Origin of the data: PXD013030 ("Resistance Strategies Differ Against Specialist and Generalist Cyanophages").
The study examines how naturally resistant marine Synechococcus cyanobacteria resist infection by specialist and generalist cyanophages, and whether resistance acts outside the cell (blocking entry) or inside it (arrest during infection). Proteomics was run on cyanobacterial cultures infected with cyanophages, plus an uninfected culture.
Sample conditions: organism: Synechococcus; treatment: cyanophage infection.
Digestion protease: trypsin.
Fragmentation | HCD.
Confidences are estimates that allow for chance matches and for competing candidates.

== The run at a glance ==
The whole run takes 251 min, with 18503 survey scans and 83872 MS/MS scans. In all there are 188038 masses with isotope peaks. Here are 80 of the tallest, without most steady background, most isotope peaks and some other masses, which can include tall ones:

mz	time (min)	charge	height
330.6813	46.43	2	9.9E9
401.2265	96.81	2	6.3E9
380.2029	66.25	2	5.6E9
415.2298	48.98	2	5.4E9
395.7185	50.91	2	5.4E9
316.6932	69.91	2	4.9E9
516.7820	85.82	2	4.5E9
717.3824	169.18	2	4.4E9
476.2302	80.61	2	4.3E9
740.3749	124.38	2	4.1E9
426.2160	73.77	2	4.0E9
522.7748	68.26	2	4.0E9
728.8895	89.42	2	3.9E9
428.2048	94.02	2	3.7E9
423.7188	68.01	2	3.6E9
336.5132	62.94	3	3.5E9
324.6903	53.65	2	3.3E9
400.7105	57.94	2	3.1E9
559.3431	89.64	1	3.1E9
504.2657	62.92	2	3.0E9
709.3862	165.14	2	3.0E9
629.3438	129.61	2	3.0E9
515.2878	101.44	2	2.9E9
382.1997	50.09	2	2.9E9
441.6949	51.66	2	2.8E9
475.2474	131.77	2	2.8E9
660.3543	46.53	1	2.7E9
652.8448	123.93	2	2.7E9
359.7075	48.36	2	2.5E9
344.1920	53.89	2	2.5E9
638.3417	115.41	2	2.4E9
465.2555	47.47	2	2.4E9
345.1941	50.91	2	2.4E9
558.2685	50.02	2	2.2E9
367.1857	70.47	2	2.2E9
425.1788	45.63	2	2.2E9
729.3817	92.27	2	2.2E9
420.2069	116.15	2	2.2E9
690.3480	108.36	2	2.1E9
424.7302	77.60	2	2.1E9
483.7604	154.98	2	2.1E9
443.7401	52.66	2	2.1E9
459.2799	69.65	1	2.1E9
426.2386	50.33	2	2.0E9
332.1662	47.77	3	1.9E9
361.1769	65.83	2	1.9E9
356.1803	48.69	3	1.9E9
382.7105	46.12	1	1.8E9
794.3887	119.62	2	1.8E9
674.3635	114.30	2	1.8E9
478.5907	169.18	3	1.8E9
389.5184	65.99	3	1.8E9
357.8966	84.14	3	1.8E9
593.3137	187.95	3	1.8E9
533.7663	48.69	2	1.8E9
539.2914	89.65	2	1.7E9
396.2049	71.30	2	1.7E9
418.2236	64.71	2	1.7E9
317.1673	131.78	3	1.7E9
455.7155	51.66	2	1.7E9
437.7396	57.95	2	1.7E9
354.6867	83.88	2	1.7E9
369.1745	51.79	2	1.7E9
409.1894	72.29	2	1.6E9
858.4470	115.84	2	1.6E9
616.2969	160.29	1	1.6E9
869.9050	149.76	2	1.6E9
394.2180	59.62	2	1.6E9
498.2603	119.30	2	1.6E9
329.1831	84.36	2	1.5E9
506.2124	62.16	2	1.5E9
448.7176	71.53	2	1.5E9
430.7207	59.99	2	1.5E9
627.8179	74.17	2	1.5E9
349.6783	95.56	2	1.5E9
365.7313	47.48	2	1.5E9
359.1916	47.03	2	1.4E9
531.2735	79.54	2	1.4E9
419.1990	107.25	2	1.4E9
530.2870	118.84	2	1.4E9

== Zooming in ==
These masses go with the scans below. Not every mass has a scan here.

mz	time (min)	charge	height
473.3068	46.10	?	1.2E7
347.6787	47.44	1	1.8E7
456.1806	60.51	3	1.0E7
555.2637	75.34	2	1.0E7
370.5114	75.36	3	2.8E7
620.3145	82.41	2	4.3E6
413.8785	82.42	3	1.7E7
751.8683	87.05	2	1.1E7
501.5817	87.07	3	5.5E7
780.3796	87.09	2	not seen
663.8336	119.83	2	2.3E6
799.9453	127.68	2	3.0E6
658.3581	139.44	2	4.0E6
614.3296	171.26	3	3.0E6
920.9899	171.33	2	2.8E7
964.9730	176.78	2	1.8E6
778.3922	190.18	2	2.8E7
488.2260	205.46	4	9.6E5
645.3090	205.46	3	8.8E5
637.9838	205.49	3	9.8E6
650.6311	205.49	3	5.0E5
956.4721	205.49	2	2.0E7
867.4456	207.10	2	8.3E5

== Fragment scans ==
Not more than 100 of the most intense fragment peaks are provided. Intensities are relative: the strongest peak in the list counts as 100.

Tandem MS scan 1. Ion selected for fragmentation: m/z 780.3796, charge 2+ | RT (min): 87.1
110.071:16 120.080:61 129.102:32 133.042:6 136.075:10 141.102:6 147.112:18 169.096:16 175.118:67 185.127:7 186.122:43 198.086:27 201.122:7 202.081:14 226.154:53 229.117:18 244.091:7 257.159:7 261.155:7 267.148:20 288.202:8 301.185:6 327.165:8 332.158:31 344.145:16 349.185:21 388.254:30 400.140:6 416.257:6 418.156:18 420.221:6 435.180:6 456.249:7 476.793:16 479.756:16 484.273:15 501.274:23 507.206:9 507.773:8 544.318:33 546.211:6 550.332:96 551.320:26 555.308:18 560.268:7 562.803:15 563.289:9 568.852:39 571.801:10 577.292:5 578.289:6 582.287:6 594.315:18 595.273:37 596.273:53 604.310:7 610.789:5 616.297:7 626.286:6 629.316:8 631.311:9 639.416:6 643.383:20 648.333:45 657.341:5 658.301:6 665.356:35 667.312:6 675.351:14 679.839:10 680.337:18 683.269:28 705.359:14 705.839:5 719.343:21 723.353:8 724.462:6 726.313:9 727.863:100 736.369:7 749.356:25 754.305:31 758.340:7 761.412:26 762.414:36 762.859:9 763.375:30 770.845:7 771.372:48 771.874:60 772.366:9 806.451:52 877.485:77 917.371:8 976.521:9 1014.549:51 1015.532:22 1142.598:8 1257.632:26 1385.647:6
Best candidate: (cam)-GSTDQHAYVQQLR
Estimated confidence: 85%
Ions assigned:
m/z 175.118: y1
m/z 288.202: y2
m/z 416.257: y3
m/z 544.318: y4
m/z 643.383: y5
m/z 806.451: y6
m/z 877.485: y7
m/z 1014.549: y8
m/z 507.773: y8++
m/z 1142.598: y9
m/z 571.801: y9++
m/z 1257.632: y10
m/z 629.316: y10++
m/z 679.839: y11++
m/z 723.353: y12++
m/z 202.081: b2
m/z 418.156: b4
m/z 546.211: b5
m/z 683.269: b6
m/z 754.305: b7
m/z 917.371: b8
m/z 1385.647: b12
m/z 563.289: y9-NH3++
m/z 400.140: b4-H2O
m/z 726.313: a7
m/z 771.372: p-H2O++
m/z 771.874: p-NH3++
m/z 110.071: imm(H)
m/z 136.075: imm(Y)

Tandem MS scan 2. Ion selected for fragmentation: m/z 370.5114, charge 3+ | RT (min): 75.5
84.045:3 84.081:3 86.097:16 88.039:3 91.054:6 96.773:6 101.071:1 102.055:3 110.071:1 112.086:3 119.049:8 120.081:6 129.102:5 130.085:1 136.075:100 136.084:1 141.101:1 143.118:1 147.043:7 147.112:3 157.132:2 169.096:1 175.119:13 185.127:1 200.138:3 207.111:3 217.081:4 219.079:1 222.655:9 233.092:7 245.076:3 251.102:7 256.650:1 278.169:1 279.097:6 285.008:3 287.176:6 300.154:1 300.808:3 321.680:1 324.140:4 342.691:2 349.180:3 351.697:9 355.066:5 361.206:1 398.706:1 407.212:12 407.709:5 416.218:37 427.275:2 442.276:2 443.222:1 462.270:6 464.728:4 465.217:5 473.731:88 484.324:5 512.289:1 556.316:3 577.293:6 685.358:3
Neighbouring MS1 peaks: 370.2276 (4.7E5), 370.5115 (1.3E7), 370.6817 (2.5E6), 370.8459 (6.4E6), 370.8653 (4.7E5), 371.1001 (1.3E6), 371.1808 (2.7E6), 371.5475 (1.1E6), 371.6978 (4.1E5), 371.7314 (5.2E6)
Best candidate: YDEEELRR
Estimated confidence: 99%
Ions assigned:
m/z 175.119: y1
m/z 222.655: y3++
m/z 287.176: y4++
m/z 351.697: y5++
m/z 416.218: y6++
m/z 473.731: y7++
m/z 279.097: b2
m/z 427.275: y3-NH3
m/z 556.316: y4-NH3
m/z 278.169: y4-H2O++
m/z 685.358: y5-NH3
m/z 342.691: y5-H2O++
m/z 407.212: y6-H2O++
m/z 407.709: y6-NH3++
m/z 464.728: y7-H2O++
m/z 465.217: y7-NH3++
m/z 251.102: a2
m/z 217.081: internal DE-CO
m/z 245.076: internal DE
m/z 84.045: imm(E-H2O)
m/z 86.097: imm(L/I)
m/z 88.039: imm(D)
m/z 102.055: imm(E)
m/z 112.086: imm(R-NH3)
m/z 136.075: imm(Y)

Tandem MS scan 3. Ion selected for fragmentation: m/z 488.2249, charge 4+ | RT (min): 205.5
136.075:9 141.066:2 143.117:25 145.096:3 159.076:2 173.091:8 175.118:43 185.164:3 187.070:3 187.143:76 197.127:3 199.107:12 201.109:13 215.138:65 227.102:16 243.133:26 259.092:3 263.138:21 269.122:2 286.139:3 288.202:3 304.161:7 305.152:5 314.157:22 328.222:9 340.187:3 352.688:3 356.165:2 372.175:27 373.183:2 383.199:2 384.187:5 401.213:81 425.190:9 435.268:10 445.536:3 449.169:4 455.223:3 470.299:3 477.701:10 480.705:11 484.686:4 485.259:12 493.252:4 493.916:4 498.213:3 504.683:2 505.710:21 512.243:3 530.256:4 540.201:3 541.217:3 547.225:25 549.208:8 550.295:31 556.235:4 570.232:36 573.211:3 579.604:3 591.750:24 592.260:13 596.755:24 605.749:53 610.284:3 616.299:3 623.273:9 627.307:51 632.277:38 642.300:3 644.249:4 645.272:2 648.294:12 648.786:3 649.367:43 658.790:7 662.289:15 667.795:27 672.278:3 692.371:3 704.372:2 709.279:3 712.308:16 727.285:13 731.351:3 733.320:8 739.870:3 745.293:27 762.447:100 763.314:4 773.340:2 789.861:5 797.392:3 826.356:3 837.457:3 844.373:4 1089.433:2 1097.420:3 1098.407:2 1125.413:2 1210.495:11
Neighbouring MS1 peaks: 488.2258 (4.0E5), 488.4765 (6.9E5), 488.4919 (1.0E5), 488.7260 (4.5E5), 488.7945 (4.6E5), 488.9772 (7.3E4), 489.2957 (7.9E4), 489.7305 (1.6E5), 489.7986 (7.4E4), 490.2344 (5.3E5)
Best candidate: IEELMAAVDEAIPEPER, carrying a calcium ion in place of two protons (+37.947 Da) at an undetermined site
Estimated confidence: 90%
Ions assigned:
m/z 175.118: y1
m/z 304.161: y2
m/z 401.213: y3
m/z 201.109: y3++
m/z 530.256: y4
m/z 627.307: y5
m/z 314.157: y5++
m/z 547.225: y9++
m/z 596.755: y10++
m/z 632.277: y11++
m/z 667.795: y12++
m/z 733.320: y13++
m/z 789.861: y14++
m/z 243.133: b2
m/z 372.175: b3
m/z 485.259: b4
m/z 616.299: b5
m/z 1210.495: b11
m/z 383.199: y3-H2O
m/z 384.187: y3-NH3
m/z 512.243: y4-H2O
m/z 610.284: y5-NH3
m/z 305.152: y5-H2O++
m/z 623.273: y11-H2O++
m/z 658.790: y12-H2O++
m/z 215.138: a2
m/z 199.107: internal PE-CO
m/z 227.102: internal PE
m/z 259.092: internal EE
m/z 340.187: internal IPE

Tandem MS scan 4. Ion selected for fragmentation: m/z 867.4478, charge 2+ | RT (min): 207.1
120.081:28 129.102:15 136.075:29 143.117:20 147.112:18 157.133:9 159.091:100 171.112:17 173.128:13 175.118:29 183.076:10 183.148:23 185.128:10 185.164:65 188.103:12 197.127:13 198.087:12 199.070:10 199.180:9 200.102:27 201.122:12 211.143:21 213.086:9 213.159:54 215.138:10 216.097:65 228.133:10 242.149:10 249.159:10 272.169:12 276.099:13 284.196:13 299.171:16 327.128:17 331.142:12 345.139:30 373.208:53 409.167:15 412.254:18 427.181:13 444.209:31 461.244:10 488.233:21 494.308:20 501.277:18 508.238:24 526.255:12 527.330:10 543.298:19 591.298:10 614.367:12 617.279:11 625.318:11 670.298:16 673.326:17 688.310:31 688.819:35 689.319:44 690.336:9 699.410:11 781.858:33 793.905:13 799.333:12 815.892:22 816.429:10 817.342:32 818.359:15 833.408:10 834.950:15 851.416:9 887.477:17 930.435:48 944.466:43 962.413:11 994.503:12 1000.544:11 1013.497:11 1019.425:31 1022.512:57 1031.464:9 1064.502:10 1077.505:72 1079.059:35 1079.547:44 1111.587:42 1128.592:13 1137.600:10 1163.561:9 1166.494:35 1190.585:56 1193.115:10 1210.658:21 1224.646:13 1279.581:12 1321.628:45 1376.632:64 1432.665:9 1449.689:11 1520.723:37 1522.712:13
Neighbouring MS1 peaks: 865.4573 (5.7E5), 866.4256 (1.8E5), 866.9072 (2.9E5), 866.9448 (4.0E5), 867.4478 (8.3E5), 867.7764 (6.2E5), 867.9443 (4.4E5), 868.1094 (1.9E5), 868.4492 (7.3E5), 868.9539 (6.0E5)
Best candidate: IVAQMLFLEAEDPEK via the M+1 peak
Estimated confidence: 65%
Lower-ranked matches: LVAQMLFLEAEDPEK via the M+1 peak 35%
Mass alone cannot separate the I and L versions.
Ions assigned, assuming the first:
m/z 147.112: y1
m/z 373.208: y3
m/z 488.233: y4
m/z 617.279: y5
m/z 688.310: y6
m/z 930.435: y8
m/z 1077.505: y9
m/z 1190.585: y10
m/z 1321.628: y11
m/z 1449.689: y12
m/z 1520.723: y13
m/z 213.159: b2
m/z 284.196: b3
m/z 412.254: b4
m/z 543.298: b5
m/z 129.102: y1-H2O
m/z 670.298: y6-H2O
m/z 1432.665: y12-NH3
m/z 185.164: a2
m/z 299.171: internal VAQ
m/z 331.142: internal AQM
m/z 120.081: imm(F)
m/z 689.319: y6 13C

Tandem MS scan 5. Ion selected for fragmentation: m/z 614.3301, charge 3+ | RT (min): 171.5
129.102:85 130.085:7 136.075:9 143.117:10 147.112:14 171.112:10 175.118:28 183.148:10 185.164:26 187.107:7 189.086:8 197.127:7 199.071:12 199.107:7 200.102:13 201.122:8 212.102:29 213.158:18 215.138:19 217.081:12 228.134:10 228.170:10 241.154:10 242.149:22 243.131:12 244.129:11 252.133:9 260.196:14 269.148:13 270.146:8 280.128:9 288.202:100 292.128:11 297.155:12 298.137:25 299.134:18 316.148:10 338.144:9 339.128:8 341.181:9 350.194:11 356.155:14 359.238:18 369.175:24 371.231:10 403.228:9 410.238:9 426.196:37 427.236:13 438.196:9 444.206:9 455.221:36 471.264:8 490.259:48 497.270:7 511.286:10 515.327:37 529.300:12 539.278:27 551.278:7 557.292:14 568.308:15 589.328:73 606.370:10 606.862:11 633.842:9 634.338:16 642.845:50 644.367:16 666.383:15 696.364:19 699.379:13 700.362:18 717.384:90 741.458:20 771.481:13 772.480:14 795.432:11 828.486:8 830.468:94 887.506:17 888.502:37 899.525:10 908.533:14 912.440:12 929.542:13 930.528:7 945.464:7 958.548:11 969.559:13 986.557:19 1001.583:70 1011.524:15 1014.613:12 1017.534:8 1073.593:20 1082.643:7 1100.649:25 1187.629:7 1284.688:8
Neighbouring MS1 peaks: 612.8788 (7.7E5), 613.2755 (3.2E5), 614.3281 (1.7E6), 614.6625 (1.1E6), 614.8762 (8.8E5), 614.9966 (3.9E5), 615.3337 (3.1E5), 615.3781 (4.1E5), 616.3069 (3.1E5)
Best candidate: ESVAGIPNSGVIQVSDLR
Estimated confidence: 99%
Ions assigned:
m/z 175.118: y1
m/z 288.202: y2
m/z 403.228: y3
m/z 490.259: y4
m/z 589.328: y5
m/z 717.384: y6
m/z 830.468: y7
m/z 929.542: y8
m/z 986.557: y9
m/z 1073.593: y10
m/z 1187.629: y11
m/z 1284.688: y12
m/z 642.845: y12++
m/z 699.379: y13++
m/z 217.081: b2
m/z 316.148: b3
m/z 444.206: b5
m/z 557.292: b6
m/z 912.440: b10
m/z 700.362: y6-NH3
m/z 350.194: y6-H2O++
m/z 633.842: y12-H2O++
m/z 634.338: y12-NH3++
m/z 199.071: b2-H2O
m/z 298.137: b3-H2O
m/z 369.175: b4-H2O
m/z 426.196: b5-H2O
m/z 539.278: b6-H2O
m/z 189.086: a2
m/z 143.117: internal VA-CO
m/z 171.112: internal VA
m/z 185.164: internal VI-CO
m/z 187.107: internal SV
m/z 212.102: internal PN
m/z 213.158: internal VI
m/z 228.134: internal QV
m/z 242.149: internal IQ
m/z 244.129: internal SGV
m/z 299.134: internal PNS
m/z 356.155: internal PNSG
m/z 455.221: internal PNSGV
m/z 568.308: internal PNSGVI
Further peaks fit a co-eluting peptide: KVLGDLLTELK (2+), giving y1 147.112, b2 228.170, y2 260.196, y8 888.502, b9 969.559, y9 1001.583, b10 1082.643, y10 1100.649

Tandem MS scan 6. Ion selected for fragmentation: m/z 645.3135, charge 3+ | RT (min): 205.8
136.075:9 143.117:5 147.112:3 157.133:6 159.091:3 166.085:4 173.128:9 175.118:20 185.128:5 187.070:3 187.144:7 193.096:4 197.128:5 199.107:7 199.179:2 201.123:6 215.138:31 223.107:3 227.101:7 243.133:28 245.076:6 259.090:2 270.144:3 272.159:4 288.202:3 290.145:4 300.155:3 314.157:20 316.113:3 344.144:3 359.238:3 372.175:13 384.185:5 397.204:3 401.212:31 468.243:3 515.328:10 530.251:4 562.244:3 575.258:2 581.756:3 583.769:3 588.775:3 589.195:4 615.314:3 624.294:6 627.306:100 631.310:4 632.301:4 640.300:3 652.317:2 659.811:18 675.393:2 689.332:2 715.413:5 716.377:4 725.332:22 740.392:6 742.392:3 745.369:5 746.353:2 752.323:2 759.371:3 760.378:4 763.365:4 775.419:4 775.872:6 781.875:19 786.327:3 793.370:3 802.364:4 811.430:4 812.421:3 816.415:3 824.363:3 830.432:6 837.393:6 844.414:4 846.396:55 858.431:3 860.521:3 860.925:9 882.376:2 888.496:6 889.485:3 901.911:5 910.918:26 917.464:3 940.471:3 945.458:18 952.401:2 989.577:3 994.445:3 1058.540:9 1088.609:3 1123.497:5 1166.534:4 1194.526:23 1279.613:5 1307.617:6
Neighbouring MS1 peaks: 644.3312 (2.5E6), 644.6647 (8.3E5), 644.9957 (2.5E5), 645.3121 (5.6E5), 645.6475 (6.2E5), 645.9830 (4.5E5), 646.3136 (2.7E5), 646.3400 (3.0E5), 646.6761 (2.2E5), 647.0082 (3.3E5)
Relative to scan 3, the neutral mass is about 15.95 Da lighter. Shared peaks include that scan's b2, b3, y1, y3, y4, y5 and y5++. Shifted by that mass, divided by the ion's charge: that scan's b11 to 1194.526, y10++ to 588.775, y11++ to 624.294, y12++ to 659.811, y13++ to 725.332.
Best candidate: IEELMAAVDEAIPEPER plus a sodium ion in place of a proton (+21.982 Da), site not determined
Estimated confidence: 90%
Ions assigned:
m/z 175.118: y1
m/z 401.212: y3
m/z 530.251: y4
m/z 627.306: y5
m/z 314.157: y5++
m/z 740.392: y6
m/z 811.430: y7
m/z 940.471: y8
m/z 588.775: y10++
m/z 624.294: y11++
m/z 659.811: y12++
m/z 725.332: y13++
m/z 781.875: y14++
m/z 846.396: y15++
m/z 910.918: y16++
m/z 243.133: b2
m/z 372.175: b3
m/z 994.445: b9
m/z 1123.497: b10
m/z 1194.526: b11
m/z 1307.617: b12
m/z 384.185: y3-NH3
m/z 837.393: y15-H2O++
m/z 901.911: y16-H2O++
m/z 215.138: a2
m/z 1166.534: a11
m/z 1279.613: a12
m/z 157.133: internal AI-CO
m/z 185.128: internal AI
m/z 199.107: internal PE-CO
m/z 227.101: internal PE
m/z 259.090: internal EE

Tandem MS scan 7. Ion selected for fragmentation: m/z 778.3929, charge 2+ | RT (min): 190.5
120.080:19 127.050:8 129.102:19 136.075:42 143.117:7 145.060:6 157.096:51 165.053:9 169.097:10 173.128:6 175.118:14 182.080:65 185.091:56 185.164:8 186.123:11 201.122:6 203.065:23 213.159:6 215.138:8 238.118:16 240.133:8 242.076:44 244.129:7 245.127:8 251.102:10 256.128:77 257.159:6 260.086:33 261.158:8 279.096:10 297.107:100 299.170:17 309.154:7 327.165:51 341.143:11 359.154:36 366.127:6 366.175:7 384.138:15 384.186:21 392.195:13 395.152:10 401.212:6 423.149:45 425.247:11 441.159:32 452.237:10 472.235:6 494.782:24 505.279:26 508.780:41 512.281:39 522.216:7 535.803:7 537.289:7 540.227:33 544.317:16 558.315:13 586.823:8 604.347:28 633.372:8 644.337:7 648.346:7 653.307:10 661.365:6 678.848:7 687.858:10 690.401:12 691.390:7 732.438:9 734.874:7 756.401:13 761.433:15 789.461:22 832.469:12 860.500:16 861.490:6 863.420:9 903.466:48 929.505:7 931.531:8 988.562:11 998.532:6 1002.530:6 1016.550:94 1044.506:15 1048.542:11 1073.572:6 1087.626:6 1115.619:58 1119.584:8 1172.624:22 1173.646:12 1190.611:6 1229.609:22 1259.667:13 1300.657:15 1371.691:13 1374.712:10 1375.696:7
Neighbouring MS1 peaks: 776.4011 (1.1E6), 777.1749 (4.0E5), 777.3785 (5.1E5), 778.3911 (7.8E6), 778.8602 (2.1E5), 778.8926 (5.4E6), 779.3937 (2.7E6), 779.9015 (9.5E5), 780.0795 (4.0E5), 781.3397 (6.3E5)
Best candidate: SPAAGKPFFLVGSDY
Estimated confidence: 99%
Ions assigned:
m/z 182.080: y1
m/z 297.107: y2
m/z 384.138: y3
m/z 441.159: y4
m/z 540.227: y5
m/z 653.307: y6
m/z 1044.506: y9
m/z 1229.609: y11
m/z 1300.657: y12
m/z 1371.691: y13
m/z 734.874: y14++
m/z 185.091: b2
m/z 256.128: b3
m/z 327.165: b4
m/z 384.186: b5
m/z 512.281: b6
m/z 756.401: b8
m/z 903.466: b9
m/z 452.237: b9++
m/z 1016.550: b10
m/z 508.780: b10++
m/z 1115.619: b11
m/z 558.315: b11++
m/z 586.823: b12++
m/z 1259.667: b13
m/z 687.858: b14++
m/z 279.096: y2-H2O
m/z 366.127: y3-H2O
m/z 423.149: y4-H2O
m/z 522.216: y5-H2O
m/z 238.118: b3-H2O
m/z 309.154: b4-H2O
m/z 366.175: b5-H2O
m/z 998.532: b10-H2O
m/z 678.848: b14-H2O++
m/z 157.096: a2
m/z 299.170: a4
m/z 988.562: a10
m/z 1087.626: a11
m/z 127.050: internal GS-H2O
m/z 145.060: internal GS
m/z 169.097: internal PA
m/z 185.164: internal LV-CO
m/z 186.123: internal GK
m/z 203.065: internal SD
m/z 213.159: internal LV
m/z 240.133: internal PAA
m/z 242.076: internal GSD-H2O
m/z 244.129: internal VGS
m/z 245.127: internal PF
m/z 257.159: internal AGK
m/z 260.086: internal GSD
m/z 261.158: internal FL
m/z 359.154: internal VGSD
m/z 392.195: internal PFF
m/z 425.247: internal PAAGK
m/z 505.279: internal PFFL
m/z 604.347: internal PFFLV
m/z 661.365: internal PFFLVG
m/z 120.080: imm(F)
m/z 136.075: imm(Y)

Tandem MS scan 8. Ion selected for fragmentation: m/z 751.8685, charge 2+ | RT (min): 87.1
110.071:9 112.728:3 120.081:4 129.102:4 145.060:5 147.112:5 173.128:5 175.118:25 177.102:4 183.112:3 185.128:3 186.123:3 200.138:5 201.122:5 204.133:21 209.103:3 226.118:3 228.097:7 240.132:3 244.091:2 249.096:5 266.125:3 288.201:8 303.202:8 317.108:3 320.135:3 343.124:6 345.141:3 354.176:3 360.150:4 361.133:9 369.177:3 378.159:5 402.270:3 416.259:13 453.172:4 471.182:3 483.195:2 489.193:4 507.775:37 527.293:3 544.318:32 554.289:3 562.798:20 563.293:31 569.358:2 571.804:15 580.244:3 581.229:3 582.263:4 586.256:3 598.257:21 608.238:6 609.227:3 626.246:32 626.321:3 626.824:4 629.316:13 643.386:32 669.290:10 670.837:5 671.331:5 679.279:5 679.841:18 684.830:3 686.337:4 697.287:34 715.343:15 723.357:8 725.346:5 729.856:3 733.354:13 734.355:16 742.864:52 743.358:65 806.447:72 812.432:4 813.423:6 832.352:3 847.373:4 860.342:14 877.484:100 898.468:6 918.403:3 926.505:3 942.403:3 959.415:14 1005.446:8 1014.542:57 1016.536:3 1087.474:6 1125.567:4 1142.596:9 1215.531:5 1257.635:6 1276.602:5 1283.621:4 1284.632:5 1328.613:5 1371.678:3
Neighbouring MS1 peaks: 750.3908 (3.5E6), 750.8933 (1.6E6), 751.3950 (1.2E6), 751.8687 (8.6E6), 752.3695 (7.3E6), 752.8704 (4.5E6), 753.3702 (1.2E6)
Against scan 1, this peptide measures about 57.02 Da lighter. Shared peaks include scan 1's y8, y8++, y9, y9++, y10, y10++, y11++ and y12++. Moved by the same mass: scan 1's b2 to 145.060, b4 to 361.133, b5 to 489.193, b6 to 626.246, b7 to 697.287.
Best candidate: GSTDQHAYVQQLR
Estimated confidence: 99%
Ions assigned:
m/z 175.118: y1
m/z 288.201: y2
m/z 416.259: y3
m/z 544.318: y4
m/z 643.386: y5
m/z 806.447: y6
m/z 877.484: y7
m/z 1014.542: y8
m/z 507.775: y8++
m/z 1142.596: y9
m/z 571.804: y9++
m/z 1257.635: y10
m/z 629.316: y10++
m/z 679.841: y11++
m/z 723.357: y12++
m/z 145.060: b2
m/z 361.133: b4
m/z 489.193: b5
m/z 626.246: b6
m/z 697.287: b7
m/z 860.342: b8
m/z 959.415: b9
m/z 1087.474: b10
m/z 1215.531: b11
m/z 1328.613: b12
m/z 527.293: y4-NH3
m/z 1125.567: y9-NH3
m/z 563.293: y9-NH3++
m/z 670.837: y11-H2O++
m/z 671.331: y11-NH3++
m/z 228.097: b3-H2O
m/z 343.124: b4-H2O
m/z 471.182: b5-H2O
m/z 608.238: b6-H2O
m/z 609.227: b6-NH3
m/z 679.279: b7-H2O
m/z 598.257: a6
m/z 669.290: a7
m/z 832.352: a8
m/z 742.864: p-H2O++
m/z 743.358: p-NH3++
m/z 209.103: internal HA
m/z 244.091: internal DQ
m/z 266.125: internal QH
m/z 345.141: internal TDQ
m/z 110.071: imm(H)

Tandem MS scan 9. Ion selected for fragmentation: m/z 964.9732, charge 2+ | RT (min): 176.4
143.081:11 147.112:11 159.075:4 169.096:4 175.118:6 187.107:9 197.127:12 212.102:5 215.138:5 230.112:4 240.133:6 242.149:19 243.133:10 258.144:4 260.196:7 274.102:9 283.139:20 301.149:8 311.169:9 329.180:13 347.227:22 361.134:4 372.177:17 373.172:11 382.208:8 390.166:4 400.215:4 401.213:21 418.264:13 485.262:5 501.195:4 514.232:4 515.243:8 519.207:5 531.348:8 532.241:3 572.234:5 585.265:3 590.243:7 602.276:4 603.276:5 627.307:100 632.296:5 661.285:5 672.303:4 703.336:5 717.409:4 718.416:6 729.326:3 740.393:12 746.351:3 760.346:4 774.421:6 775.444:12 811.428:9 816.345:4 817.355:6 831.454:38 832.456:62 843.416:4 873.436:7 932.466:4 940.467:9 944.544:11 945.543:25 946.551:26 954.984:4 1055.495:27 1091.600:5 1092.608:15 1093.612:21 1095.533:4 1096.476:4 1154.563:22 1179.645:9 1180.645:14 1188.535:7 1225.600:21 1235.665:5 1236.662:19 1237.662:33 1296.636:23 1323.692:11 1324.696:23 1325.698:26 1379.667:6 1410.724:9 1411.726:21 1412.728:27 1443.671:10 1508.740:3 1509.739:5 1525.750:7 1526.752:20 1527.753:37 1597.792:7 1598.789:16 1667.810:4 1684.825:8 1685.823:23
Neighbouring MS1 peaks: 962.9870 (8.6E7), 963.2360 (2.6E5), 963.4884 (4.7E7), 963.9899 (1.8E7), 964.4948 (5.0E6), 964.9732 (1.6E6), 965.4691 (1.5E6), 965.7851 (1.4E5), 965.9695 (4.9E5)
Best candidate: IEELM(ox)AAVDEAIPEPER via the M+1 peak
Estimated confidence: 99%
Ions assigned:
m/z 175.118: y1
m/z 401.213: y3
m/z 627.307: y5
m/z 740.393: y6
m/z 811.428: y7
m/z 940.467: y8
m/z 1055.495: y9
m/z 1154.563: y10
m/z 1225.600: y11
m/z 1296.636: y12
m/z 1443.671: y13
m/z 1685.823: y15
m/z 243.133: b2
m/z 372.177: b3
m/z 485.262: b4
m/z 632.296: b5
m/z 703.336: b6
m/z 873.436: b8
m/z 1188.535: b11
m/z 1379.667: y13-CH4SO
m/z 1667.810: y15-H2O
m/z 215.138: a2
m/z 932.466: p-CH4SO++
m/z 242.149: internal AAV
m/z 390.166: internal ELM(ox)
m/z 519.207: internal EELM(ox)

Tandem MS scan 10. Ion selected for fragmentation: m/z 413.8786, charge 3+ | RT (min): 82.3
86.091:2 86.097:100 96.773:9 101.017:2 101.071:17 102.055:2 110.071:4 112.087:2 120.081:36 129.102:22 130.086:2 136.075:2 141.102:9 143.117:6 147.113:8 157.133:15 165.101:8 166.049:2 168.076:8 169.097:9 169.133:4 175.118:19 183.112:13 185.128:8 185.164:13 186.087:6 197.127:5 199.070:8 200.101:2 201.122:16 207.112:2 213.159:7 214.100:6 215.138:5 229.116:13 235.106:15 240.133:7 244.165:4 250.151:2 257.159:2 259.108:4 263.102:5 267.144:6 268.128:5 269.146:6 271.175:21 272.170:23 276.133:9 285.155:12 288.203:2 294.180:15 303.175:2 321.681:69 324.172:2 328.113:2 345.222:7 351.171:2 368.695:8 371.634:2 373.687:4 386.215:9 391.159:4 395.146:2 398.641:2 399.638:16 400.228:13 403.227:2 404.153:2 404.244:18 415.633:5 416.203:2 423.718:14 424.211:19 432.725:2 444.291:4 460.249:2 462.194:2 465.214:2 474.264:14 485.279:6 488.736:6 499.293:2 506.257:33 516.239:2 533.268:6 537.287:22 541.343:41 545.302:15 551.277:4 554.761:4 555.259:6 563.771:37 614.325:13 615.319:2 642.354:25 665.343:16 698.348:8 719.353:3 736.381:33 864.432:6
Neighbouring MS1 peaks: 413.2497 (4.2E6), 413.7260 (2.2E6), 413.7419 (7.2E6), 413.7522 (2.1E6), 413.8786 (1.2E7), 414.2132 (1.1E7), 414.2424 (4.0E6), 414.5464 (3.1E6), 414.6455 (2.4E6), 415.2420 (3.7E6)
Best candidate: LDFQAQHQPR
Estimated confidence: 99%
Ions assigned:
m/z 175.118: y1
m/z 272.170: y2
m/z 400.228: y3
m/z 537.287: y4
m/z 269.146: y4++
m/z 665.343: y5
m/z 736.381: y6
m/z 368.695: y6++
m/z 864.432: y7
m/z 432.725: y7++
m/z 506.257: y8++
m/z 563.771: y9++
m/z 229.116: b2
m/z 719.353: y6-NH3
m/z 424.211: y7-NH3++
m/z 554.761: y9-H2O++
m/z 555.259: y9-NH3++
m/z 201.122: a2
m/z 200.101: internal QA
m/z 235.106: internal DF-CO
m/z 263.102: internal DF
m/z 276.133: internal FQ
m/z 391.159: internal DFQ
m/z 462.194: internal DFQA
m/z 86.097: imm(L/I)
m/z 101.071: imm(Q)
m/z 110.071: imm(H)
m/z 112.087: imm(R-NH3)
m/z 120.081: imm(F)

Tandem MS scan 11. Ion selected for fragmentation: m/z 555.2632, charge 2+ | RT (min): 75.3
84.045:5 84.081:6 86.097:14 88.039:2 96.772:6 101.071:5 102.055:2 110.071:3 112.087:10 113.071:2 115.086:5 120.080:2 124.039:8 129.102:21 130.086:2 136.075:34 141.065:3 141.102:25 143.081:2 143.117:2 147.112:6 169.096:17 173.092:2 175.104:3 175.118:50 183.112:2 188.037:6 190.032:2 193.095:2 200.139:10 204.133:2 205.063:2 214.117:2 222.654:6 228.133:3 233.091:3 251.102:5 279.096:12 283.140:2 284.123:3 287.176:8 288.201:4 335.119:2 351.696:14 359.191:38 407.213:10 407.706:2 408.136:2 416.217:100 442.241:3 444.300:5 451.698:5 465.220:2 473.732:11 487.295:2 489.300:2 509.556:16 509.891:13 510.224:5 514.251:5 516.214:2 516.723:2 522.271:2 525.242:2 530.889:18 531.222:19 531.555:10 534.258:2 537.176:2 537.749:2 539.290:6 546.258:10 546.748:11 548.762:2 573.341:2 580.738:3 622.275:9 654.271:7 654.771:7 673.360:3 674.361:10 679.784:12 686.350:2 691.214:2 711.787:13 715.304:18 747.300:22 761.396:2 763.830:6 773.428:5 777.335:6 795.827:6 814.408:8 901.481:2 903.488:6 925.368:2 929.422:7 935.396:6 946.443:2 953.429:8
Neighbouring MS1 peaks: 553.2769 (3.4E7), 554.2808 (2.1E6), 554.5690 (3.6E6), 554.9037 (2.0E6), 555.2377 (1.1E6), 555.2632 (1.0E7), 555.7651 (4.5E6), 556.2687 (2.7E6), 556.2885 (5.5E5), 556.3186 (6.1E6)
The same neutral mass as scan 2, in a different charge state and at about the same time. Recurring here: scan 2's b2, y1, y4++, y5++, y6++ and y7++.
Best candidate: YDEEELRR
Estimated confidence: 99%
Ions assigned:
m/z 175.118: y1
m/z 444.300: y3
m/z 573.341: y4
m/z 287.176: y4++
m/z 351.696: y5++
m/z 416.217: y6++
m/z 946.443: y7
m/z 473.732: y7++
m/z 279.096: b2
m/z 408.136: b3
m/z 537.176: b4
m/z 935.396: b7
m/z 814.408: y6-NH3
m/z 407.213: y6-H2O++
m/z 407.706: y6-NH3++
m/z 929.422: y7-NH3
m/z 465.220: y7-NH3++
m/z 251.102: a2
m/z 546.258: p-H2O++
m/z 546.748: p-NH3++
m/z 84.045: imm(E-H2O)
m/z 86.097: imm(L/I)
m/z 88.039: imm(D)
m/z 102.055: imm(E)
m/z 112.087: imm(R-NH3)
m/z 136.075: imm(Y)

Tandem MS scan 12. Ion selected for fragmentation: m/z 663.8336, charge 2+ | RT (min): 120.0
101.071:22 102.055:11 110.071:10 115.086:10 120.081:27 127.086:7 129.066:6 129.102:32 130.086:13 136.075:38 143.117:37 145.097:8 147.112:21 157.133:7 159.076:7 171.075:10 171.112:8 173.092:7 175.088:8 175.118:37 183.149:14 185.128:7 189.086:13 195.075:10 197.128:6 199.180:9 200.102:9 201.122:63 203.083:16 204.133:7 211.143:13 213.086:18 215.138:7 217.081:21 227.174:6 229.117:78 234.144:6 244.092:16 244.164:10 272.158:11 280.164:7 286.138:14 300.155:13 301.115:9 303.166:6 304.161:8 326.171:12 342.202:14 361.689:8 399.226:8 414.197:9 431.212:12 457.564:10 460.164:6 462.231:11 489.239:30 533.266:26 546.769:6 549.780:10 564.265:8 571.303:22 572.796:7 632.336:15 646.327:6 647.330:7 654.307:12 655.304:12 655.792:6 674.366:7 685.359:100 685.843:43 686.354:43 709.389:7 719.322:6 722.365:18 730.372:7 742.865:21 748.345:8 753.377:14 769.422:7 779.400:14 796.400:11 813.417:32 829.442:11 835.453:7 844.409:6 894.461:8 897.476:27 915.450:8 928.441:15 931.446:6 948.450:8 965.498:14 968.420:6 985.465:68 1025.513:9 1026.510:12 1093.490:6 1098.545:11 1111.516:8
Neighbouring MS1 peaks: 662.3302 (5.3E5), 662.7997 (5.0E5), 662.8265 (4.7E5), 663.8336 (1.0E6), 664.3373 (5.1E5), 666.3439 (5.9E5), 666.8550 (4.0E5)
Best candidate: DLLGDQPVGQER
Estimated confidence: 99%
Ions assigned:
m/z 175.118: y1
m/z 304.161: y2
m/z 489.239: y4
m/z 685.359: y6
m/z 813.417: y7
m/z 928.441: y8
m/z 985.465: y9
m/z 1098.545: y10
m/z 549.780: y10++
m/z 229.117: b2
m/z 342.202: b3
m/z 399.226: b4
m/z 201.122: a2
m/z 286.138: internal LGD
m/z 301.115: internal GDQ
m/z 414.197: internal LGDQ
m/z 101.071: imm(Q)
m/z 102.055: imm(E)

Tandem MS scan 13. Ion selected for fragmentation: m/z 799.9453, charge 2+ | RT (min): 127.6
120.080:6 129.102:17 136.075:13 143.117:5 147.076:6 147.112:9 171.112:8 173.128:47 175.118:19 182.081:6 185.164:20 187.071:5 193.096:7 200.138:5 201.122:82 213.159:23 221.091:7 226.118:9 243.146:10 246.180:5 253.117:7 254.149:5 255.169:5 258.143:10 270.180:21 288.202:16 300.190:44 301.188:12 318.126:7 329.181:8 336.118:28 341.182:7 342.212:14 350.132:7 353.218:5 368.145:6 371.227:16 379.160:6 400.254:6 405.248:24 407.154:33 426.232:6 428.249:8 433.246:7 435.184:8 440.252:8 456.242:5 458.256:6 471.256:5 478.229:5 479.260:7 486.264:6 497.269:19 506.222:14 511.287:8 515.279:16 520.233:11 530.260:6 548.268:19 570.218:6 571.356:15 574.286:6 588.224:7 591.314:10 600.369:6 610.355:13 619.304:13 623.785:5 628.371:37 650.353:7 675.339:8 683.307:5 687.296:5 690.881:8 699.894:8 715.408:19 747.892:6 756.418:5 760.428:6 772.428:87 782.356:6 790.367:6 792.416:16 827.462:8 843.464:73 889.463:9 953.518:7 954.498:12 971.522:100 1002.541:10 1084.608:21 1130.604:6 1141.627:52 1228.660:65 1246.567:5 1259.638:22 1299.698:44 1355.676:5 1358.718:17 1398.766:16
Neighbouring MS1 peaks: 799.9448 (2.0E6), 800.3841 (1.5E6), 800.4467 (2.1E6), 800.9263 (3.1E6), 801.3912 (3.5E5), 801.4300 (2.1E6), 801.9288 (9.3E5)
Best candidate: TVVASGIQAGSGPSVIR
Estimated confidence: 99%
Ions assigned:
m/z 175.118: y1
m/z 288.202: y2
m/z 571.356: y5
m/z 715.408: y7
m/z 772.428: y8
m/z 843.464: y9
m/z 486.264: y10++
m/z 1084.608: y11
m/z 1141.627: y12
m/z 1228.660: y13
m/z 1299.698: y14
m/z 650.353: y14++
m/z 1398.766: y15
m/z 201.122: b2
m/z 300.190: b3
m/z 371.227: b4
m/z 458.256: b5
m/z 515.279: b6
m/z 756.418: b8
m/z 827.462: b9
m/z 690.881: y15-H2O++
m/z 353.218: b4-H2O
m/z 440.252: b5-H2O
m/z 497.269: b6-H2O
m/z 610.355: b7-H2O
m/z 173.128: a2
m/z 143.117: internal VA-CO
m/z 171.112: internal VA
m/z 185.164: internal VI-CO
m/z 213.159: internal VI
m/z 258.143: internal VAS
m/z 270.180: internal VVA
m/z 329.181: internal ASGI
m/z 341.182: internal GPSV

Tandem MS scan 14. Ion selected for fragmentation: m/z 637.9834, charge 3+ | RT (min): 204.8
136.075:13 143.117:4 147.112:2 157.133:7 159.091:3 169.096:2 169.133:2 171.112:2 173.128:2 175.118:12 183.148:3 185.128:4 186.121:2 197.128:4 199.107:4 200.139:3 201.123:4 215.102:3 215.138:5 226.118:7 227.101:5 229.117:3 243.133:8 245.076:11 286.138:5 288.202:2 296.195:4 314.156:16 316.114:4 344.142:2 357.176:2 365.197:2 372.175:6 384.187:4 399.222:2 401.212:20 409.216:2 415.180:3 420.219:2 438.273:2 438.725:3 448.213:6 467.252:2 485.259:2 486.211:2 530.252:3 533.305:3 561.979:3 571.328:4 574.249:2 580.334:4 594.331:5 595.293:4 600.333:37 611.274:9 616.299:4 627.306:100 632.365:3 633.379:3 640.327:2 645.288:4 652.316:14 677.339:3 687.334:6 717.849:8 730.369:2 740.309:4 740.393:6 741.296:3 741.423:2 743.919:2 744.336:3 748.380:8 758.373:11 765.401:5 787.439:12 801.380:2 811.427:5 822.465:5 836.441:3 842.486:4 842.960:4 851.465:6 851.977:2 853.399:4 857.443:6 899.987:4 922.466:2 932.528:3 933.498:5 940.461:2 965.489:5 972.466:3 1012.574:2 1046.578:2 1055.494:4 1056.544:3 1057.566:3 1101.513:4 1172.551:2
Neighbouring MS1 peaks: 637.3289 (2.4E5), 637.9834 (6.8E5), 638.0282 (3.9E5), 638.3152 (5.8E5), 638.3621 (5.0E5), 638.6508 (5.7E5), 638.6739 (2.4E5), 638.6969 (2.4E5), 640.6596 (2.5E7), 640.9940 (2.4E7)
Against scan 6, the neutral mass is about 21.99 Da lighter. The peaks in common include that scan's y1, y3, y4, y5, y5++, y6, y7 and y8. Moved by the same mass: scan 6's b9 to 972.466, b10 to 1101.513, b11 to 1172.551.
Best candidate: IEELMAAVDEAIPEPER
Estimated confidence: 99%
Ions assigned:
m/z 175.118: y1
m/z 401.212: y3
m/z 530.252: y4
m/z 627.306: y5
m/z 314.156: y5++
m/z 740.393: y6
m/z 811.427: y7
m/z 940.461: y8
m/z 1055.494: y9
m/z 243.133: b2
m/z 372.175: b3
m/z 485.259: b4
m/z 616.299: b5
m/z 687.334: b6
m/z 758.373: b7
m/z 857.443: b8
m/z 972.466: b9
m/z 1101.513: b10
m/z 1172.551: b11
m/z 384.187: y3-NH3
m/z 922.466: y8-H2O
m/z 467.252: b4-H2O
m/z 215.138: a2
m/z 143.117: internal AV-CO
m/z 157.133: internal AI-CO
m/z 171.112: internal AV
m/z 185.128: internal AI
m/z 199.107: internal PE-CO
m/z 215.102: internal VD
m/z 227.101: internal PE
m/z 245.076: internal DE
m/z 286.138: internal AVD
m/z 316.114: internal DEA
m/z 344.142: internal VDE
m/z 357.176: internal AAVD
m/z 415.180: internal AVDE

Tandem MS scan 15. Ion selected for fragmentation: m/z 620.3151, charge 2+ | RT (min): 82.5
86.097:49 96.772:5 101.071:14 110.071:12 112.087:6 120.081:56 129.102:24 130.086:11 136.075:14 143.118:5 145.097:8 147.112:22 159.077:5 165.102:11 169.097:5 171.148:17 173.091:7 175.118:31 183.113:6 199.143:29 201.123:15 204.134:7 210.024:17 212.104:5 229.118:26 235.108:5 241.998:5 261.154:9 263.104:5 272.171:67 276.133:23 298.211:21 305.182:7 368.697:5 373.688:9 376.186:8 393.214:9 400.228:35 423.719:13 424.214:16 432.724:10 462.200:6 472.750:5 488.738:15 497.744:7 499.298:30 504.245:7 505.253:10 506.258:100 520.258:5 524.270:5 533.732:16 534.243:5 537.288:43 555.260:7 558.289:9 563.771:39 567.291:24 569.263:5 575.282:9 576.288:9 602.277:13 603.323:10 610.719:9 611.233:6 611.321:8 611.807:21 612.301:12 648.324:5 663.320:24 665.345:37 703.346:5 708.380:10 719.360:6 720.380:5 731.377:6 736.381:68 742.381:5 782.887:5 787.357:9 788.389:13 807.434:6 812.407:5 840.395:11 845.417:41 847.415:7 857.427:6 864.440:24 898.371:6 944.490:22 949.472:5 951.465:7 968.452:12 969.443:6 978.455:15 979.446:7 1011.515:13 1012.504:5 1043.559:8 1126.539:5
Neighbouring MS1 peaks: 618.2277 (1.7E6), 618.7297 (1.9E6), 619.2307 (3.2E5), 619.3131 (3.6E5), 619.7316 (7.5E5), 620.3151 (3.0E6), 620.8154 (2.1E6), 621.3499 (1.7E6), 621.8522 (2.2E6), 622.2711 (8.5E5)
Same neutral mass as scan 10, at another charge and at about the same time. Recurring here: scan 10's y4, y5, y6, y6++, y7, y7++, y8++ and y9++.
Best candidate: LDFQAQHQPR
Estimated confidence: 99%
Ions assigned:
m/z 175.118: y1
m/z 272.171: y2
m/z 400.228: y3
m/z 537.288: y4
m/z 665.345: y5
m/z 736.381: y6
m/z 368.697: y6++
m/z 864.440: y7
m/z 432.724: y7++
m/z 1011.515: y8
m/z 506.258: y8++
m/z 1126.539: y9
m/z 563.771: y9++
m/z 229.118: b2
m/z 376.186: b3
m/z 504.245: b4
m/z 575.282: b5
m/z 703.346: b6
m/z 840.395: b7
m/z 968.452: b8
m/z 520.258: y4-NH3
m/z 648.324: y5-NH3
m/z 719.360: y6-NH3
m/z 847.415: y7-NH3
m/z 424.214: y7-NH3++
m/z 497.744: y8-NH3++
m/z 555.260: y9-NH3++
m/z 201.123: a2
m/z 812.407: a7
m/z 611.807: p-NH3++
m/z 235.108: internal DF-CO
m/z 263.104: internal DF
m/z 276.133: internal FQ
m/z 462.200: internal DFQA
m/z 86.097: imm(L/I)
m/z 101.071: imm(Q)
m/z 110.071: imm(H)
m/z 112.087: imm(R-NH3)
m/z 120.081: imm(F)

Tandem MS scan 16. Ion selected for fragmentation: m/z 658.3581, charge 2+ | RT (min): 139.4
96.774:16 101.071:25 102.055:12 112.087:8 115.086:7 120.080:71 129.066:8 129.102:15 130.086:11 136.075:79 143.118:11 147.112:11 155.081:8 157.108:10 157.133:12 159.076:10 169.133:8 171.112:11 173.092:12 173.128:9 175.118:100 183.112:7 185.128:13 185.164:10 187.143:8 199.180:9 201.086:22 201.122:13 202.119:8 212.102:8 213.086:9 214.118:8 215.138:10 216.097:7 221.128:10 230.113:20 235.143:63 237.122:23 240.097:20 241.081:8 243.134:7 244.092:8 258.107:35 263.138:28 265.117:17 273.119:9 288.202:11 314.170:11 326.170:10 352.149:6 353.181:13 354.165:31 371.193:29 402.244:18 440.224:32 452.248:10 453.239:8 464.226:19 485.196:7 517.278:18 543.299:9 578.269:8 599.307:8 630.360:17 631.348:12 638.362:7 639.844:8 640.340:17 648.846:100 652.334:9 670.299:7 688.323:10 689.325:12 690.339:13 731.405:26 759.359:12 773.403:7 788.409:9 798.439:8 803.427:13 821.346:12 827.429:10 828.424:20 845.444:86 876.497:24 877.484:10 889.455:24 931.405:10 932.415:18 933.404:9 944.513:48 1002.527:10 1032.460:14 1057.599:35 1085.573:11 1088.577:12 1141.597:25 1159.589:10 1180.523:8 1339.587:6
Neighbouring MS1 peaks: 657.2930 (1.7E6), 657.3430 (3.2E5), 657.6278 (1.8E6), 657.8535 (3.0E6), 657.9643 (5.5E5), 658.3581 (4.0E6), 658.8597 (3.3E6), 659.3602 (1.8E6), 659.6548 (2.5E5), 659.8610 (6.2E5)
Best candidate: QELVNTLDQVR via the M+1 peak
Estimated confidence: 90%
Ions assigned:
m/z 175.118: y1
m/z 402.244: y3
m/z 517.278: y4
m/z 630.360: y5
m/z 731.405: y6
m/z 845.444: y7
m/z 944.513: y8
m/z 1057.599: y9
m/z 258.107: b2
m/z 371.193: b3
m/z 798.439: b7
m/z 157.108: y1-H2O
m/z 827.429: y7-H2O
m/z 828.424: y7-NH3
m/z 240.097: b2-H2O
m/z 241.081: b2-NH3
m/z 353.181: b3-H2O
m/z 354.165: b3-NH3
m/z 452.248: b4-H2O
m/z 453.239: b4-NH3
m/z 101.071: a1
m/z 230.113: a2
m/z 648.846: p-H2O++
m/z 102.055: imm(E)
m/z 112.087: imm(R-NH3)
Further peaks fit a co-eluting peptide: RAPDVVFQLDR (2+), giving b4 440.224, b6 638.362, y7 876.497, y9 1088.577, b10 1141.597

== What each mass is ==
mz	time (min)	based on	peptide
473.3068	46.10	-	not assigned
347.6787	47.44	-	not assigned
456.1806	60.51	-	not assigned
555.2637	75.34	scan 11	YDEEELRR
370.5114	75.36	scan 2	YDEEELRR
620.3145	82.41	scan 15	LDFQAQHQPR
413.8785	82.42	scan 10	LDFQAQHQPR
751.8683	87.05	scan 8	GSTDQHAYVQQLR
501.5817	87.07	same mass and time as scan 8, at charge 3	GSTDQHAYVQQLR
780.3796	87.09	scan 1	(cam)-GSTDQHAYVQQLR
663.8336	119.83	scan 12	DLLGDQPVGQER
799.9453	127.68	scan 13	TVVASGIQAGSGPSVIR
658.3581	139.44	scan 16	QELVNTLDQVR via the M+1 peak
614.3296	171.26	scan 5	ESVAGIPNSGVIQVSDLR
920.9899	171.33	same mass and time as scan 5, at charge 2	ESVAGIPNSGVIQVSDLR
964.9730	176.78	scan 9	IEELM(ox)AAVDEAIPEPER via the M+1 peak
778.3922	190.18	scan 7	SPAAGKPFFLVGSDY
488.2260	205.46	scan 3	IEELMAAVDEAIPEPER plus a calcium ion in place of two protons (+37.947 Da), site not determined
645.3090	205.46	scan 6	IEELMAAVDEAIPEPER with a sodium ion in place of a proton (+21.982 Da); the site is not settled
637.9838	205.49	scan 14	IEELMAAVDEAIPEPER
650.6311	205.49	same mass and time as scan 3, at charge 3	IEELMAAVDEAIPEPER + a calcium ion in place of two protons (+37.947 Da) (site open)
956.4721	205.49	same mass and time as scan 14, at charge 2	IEELMAAVDEAIPEPER
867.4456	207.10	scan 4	IVAQMLFLEAEDPEK via the M+1 peak (I or L uncertain)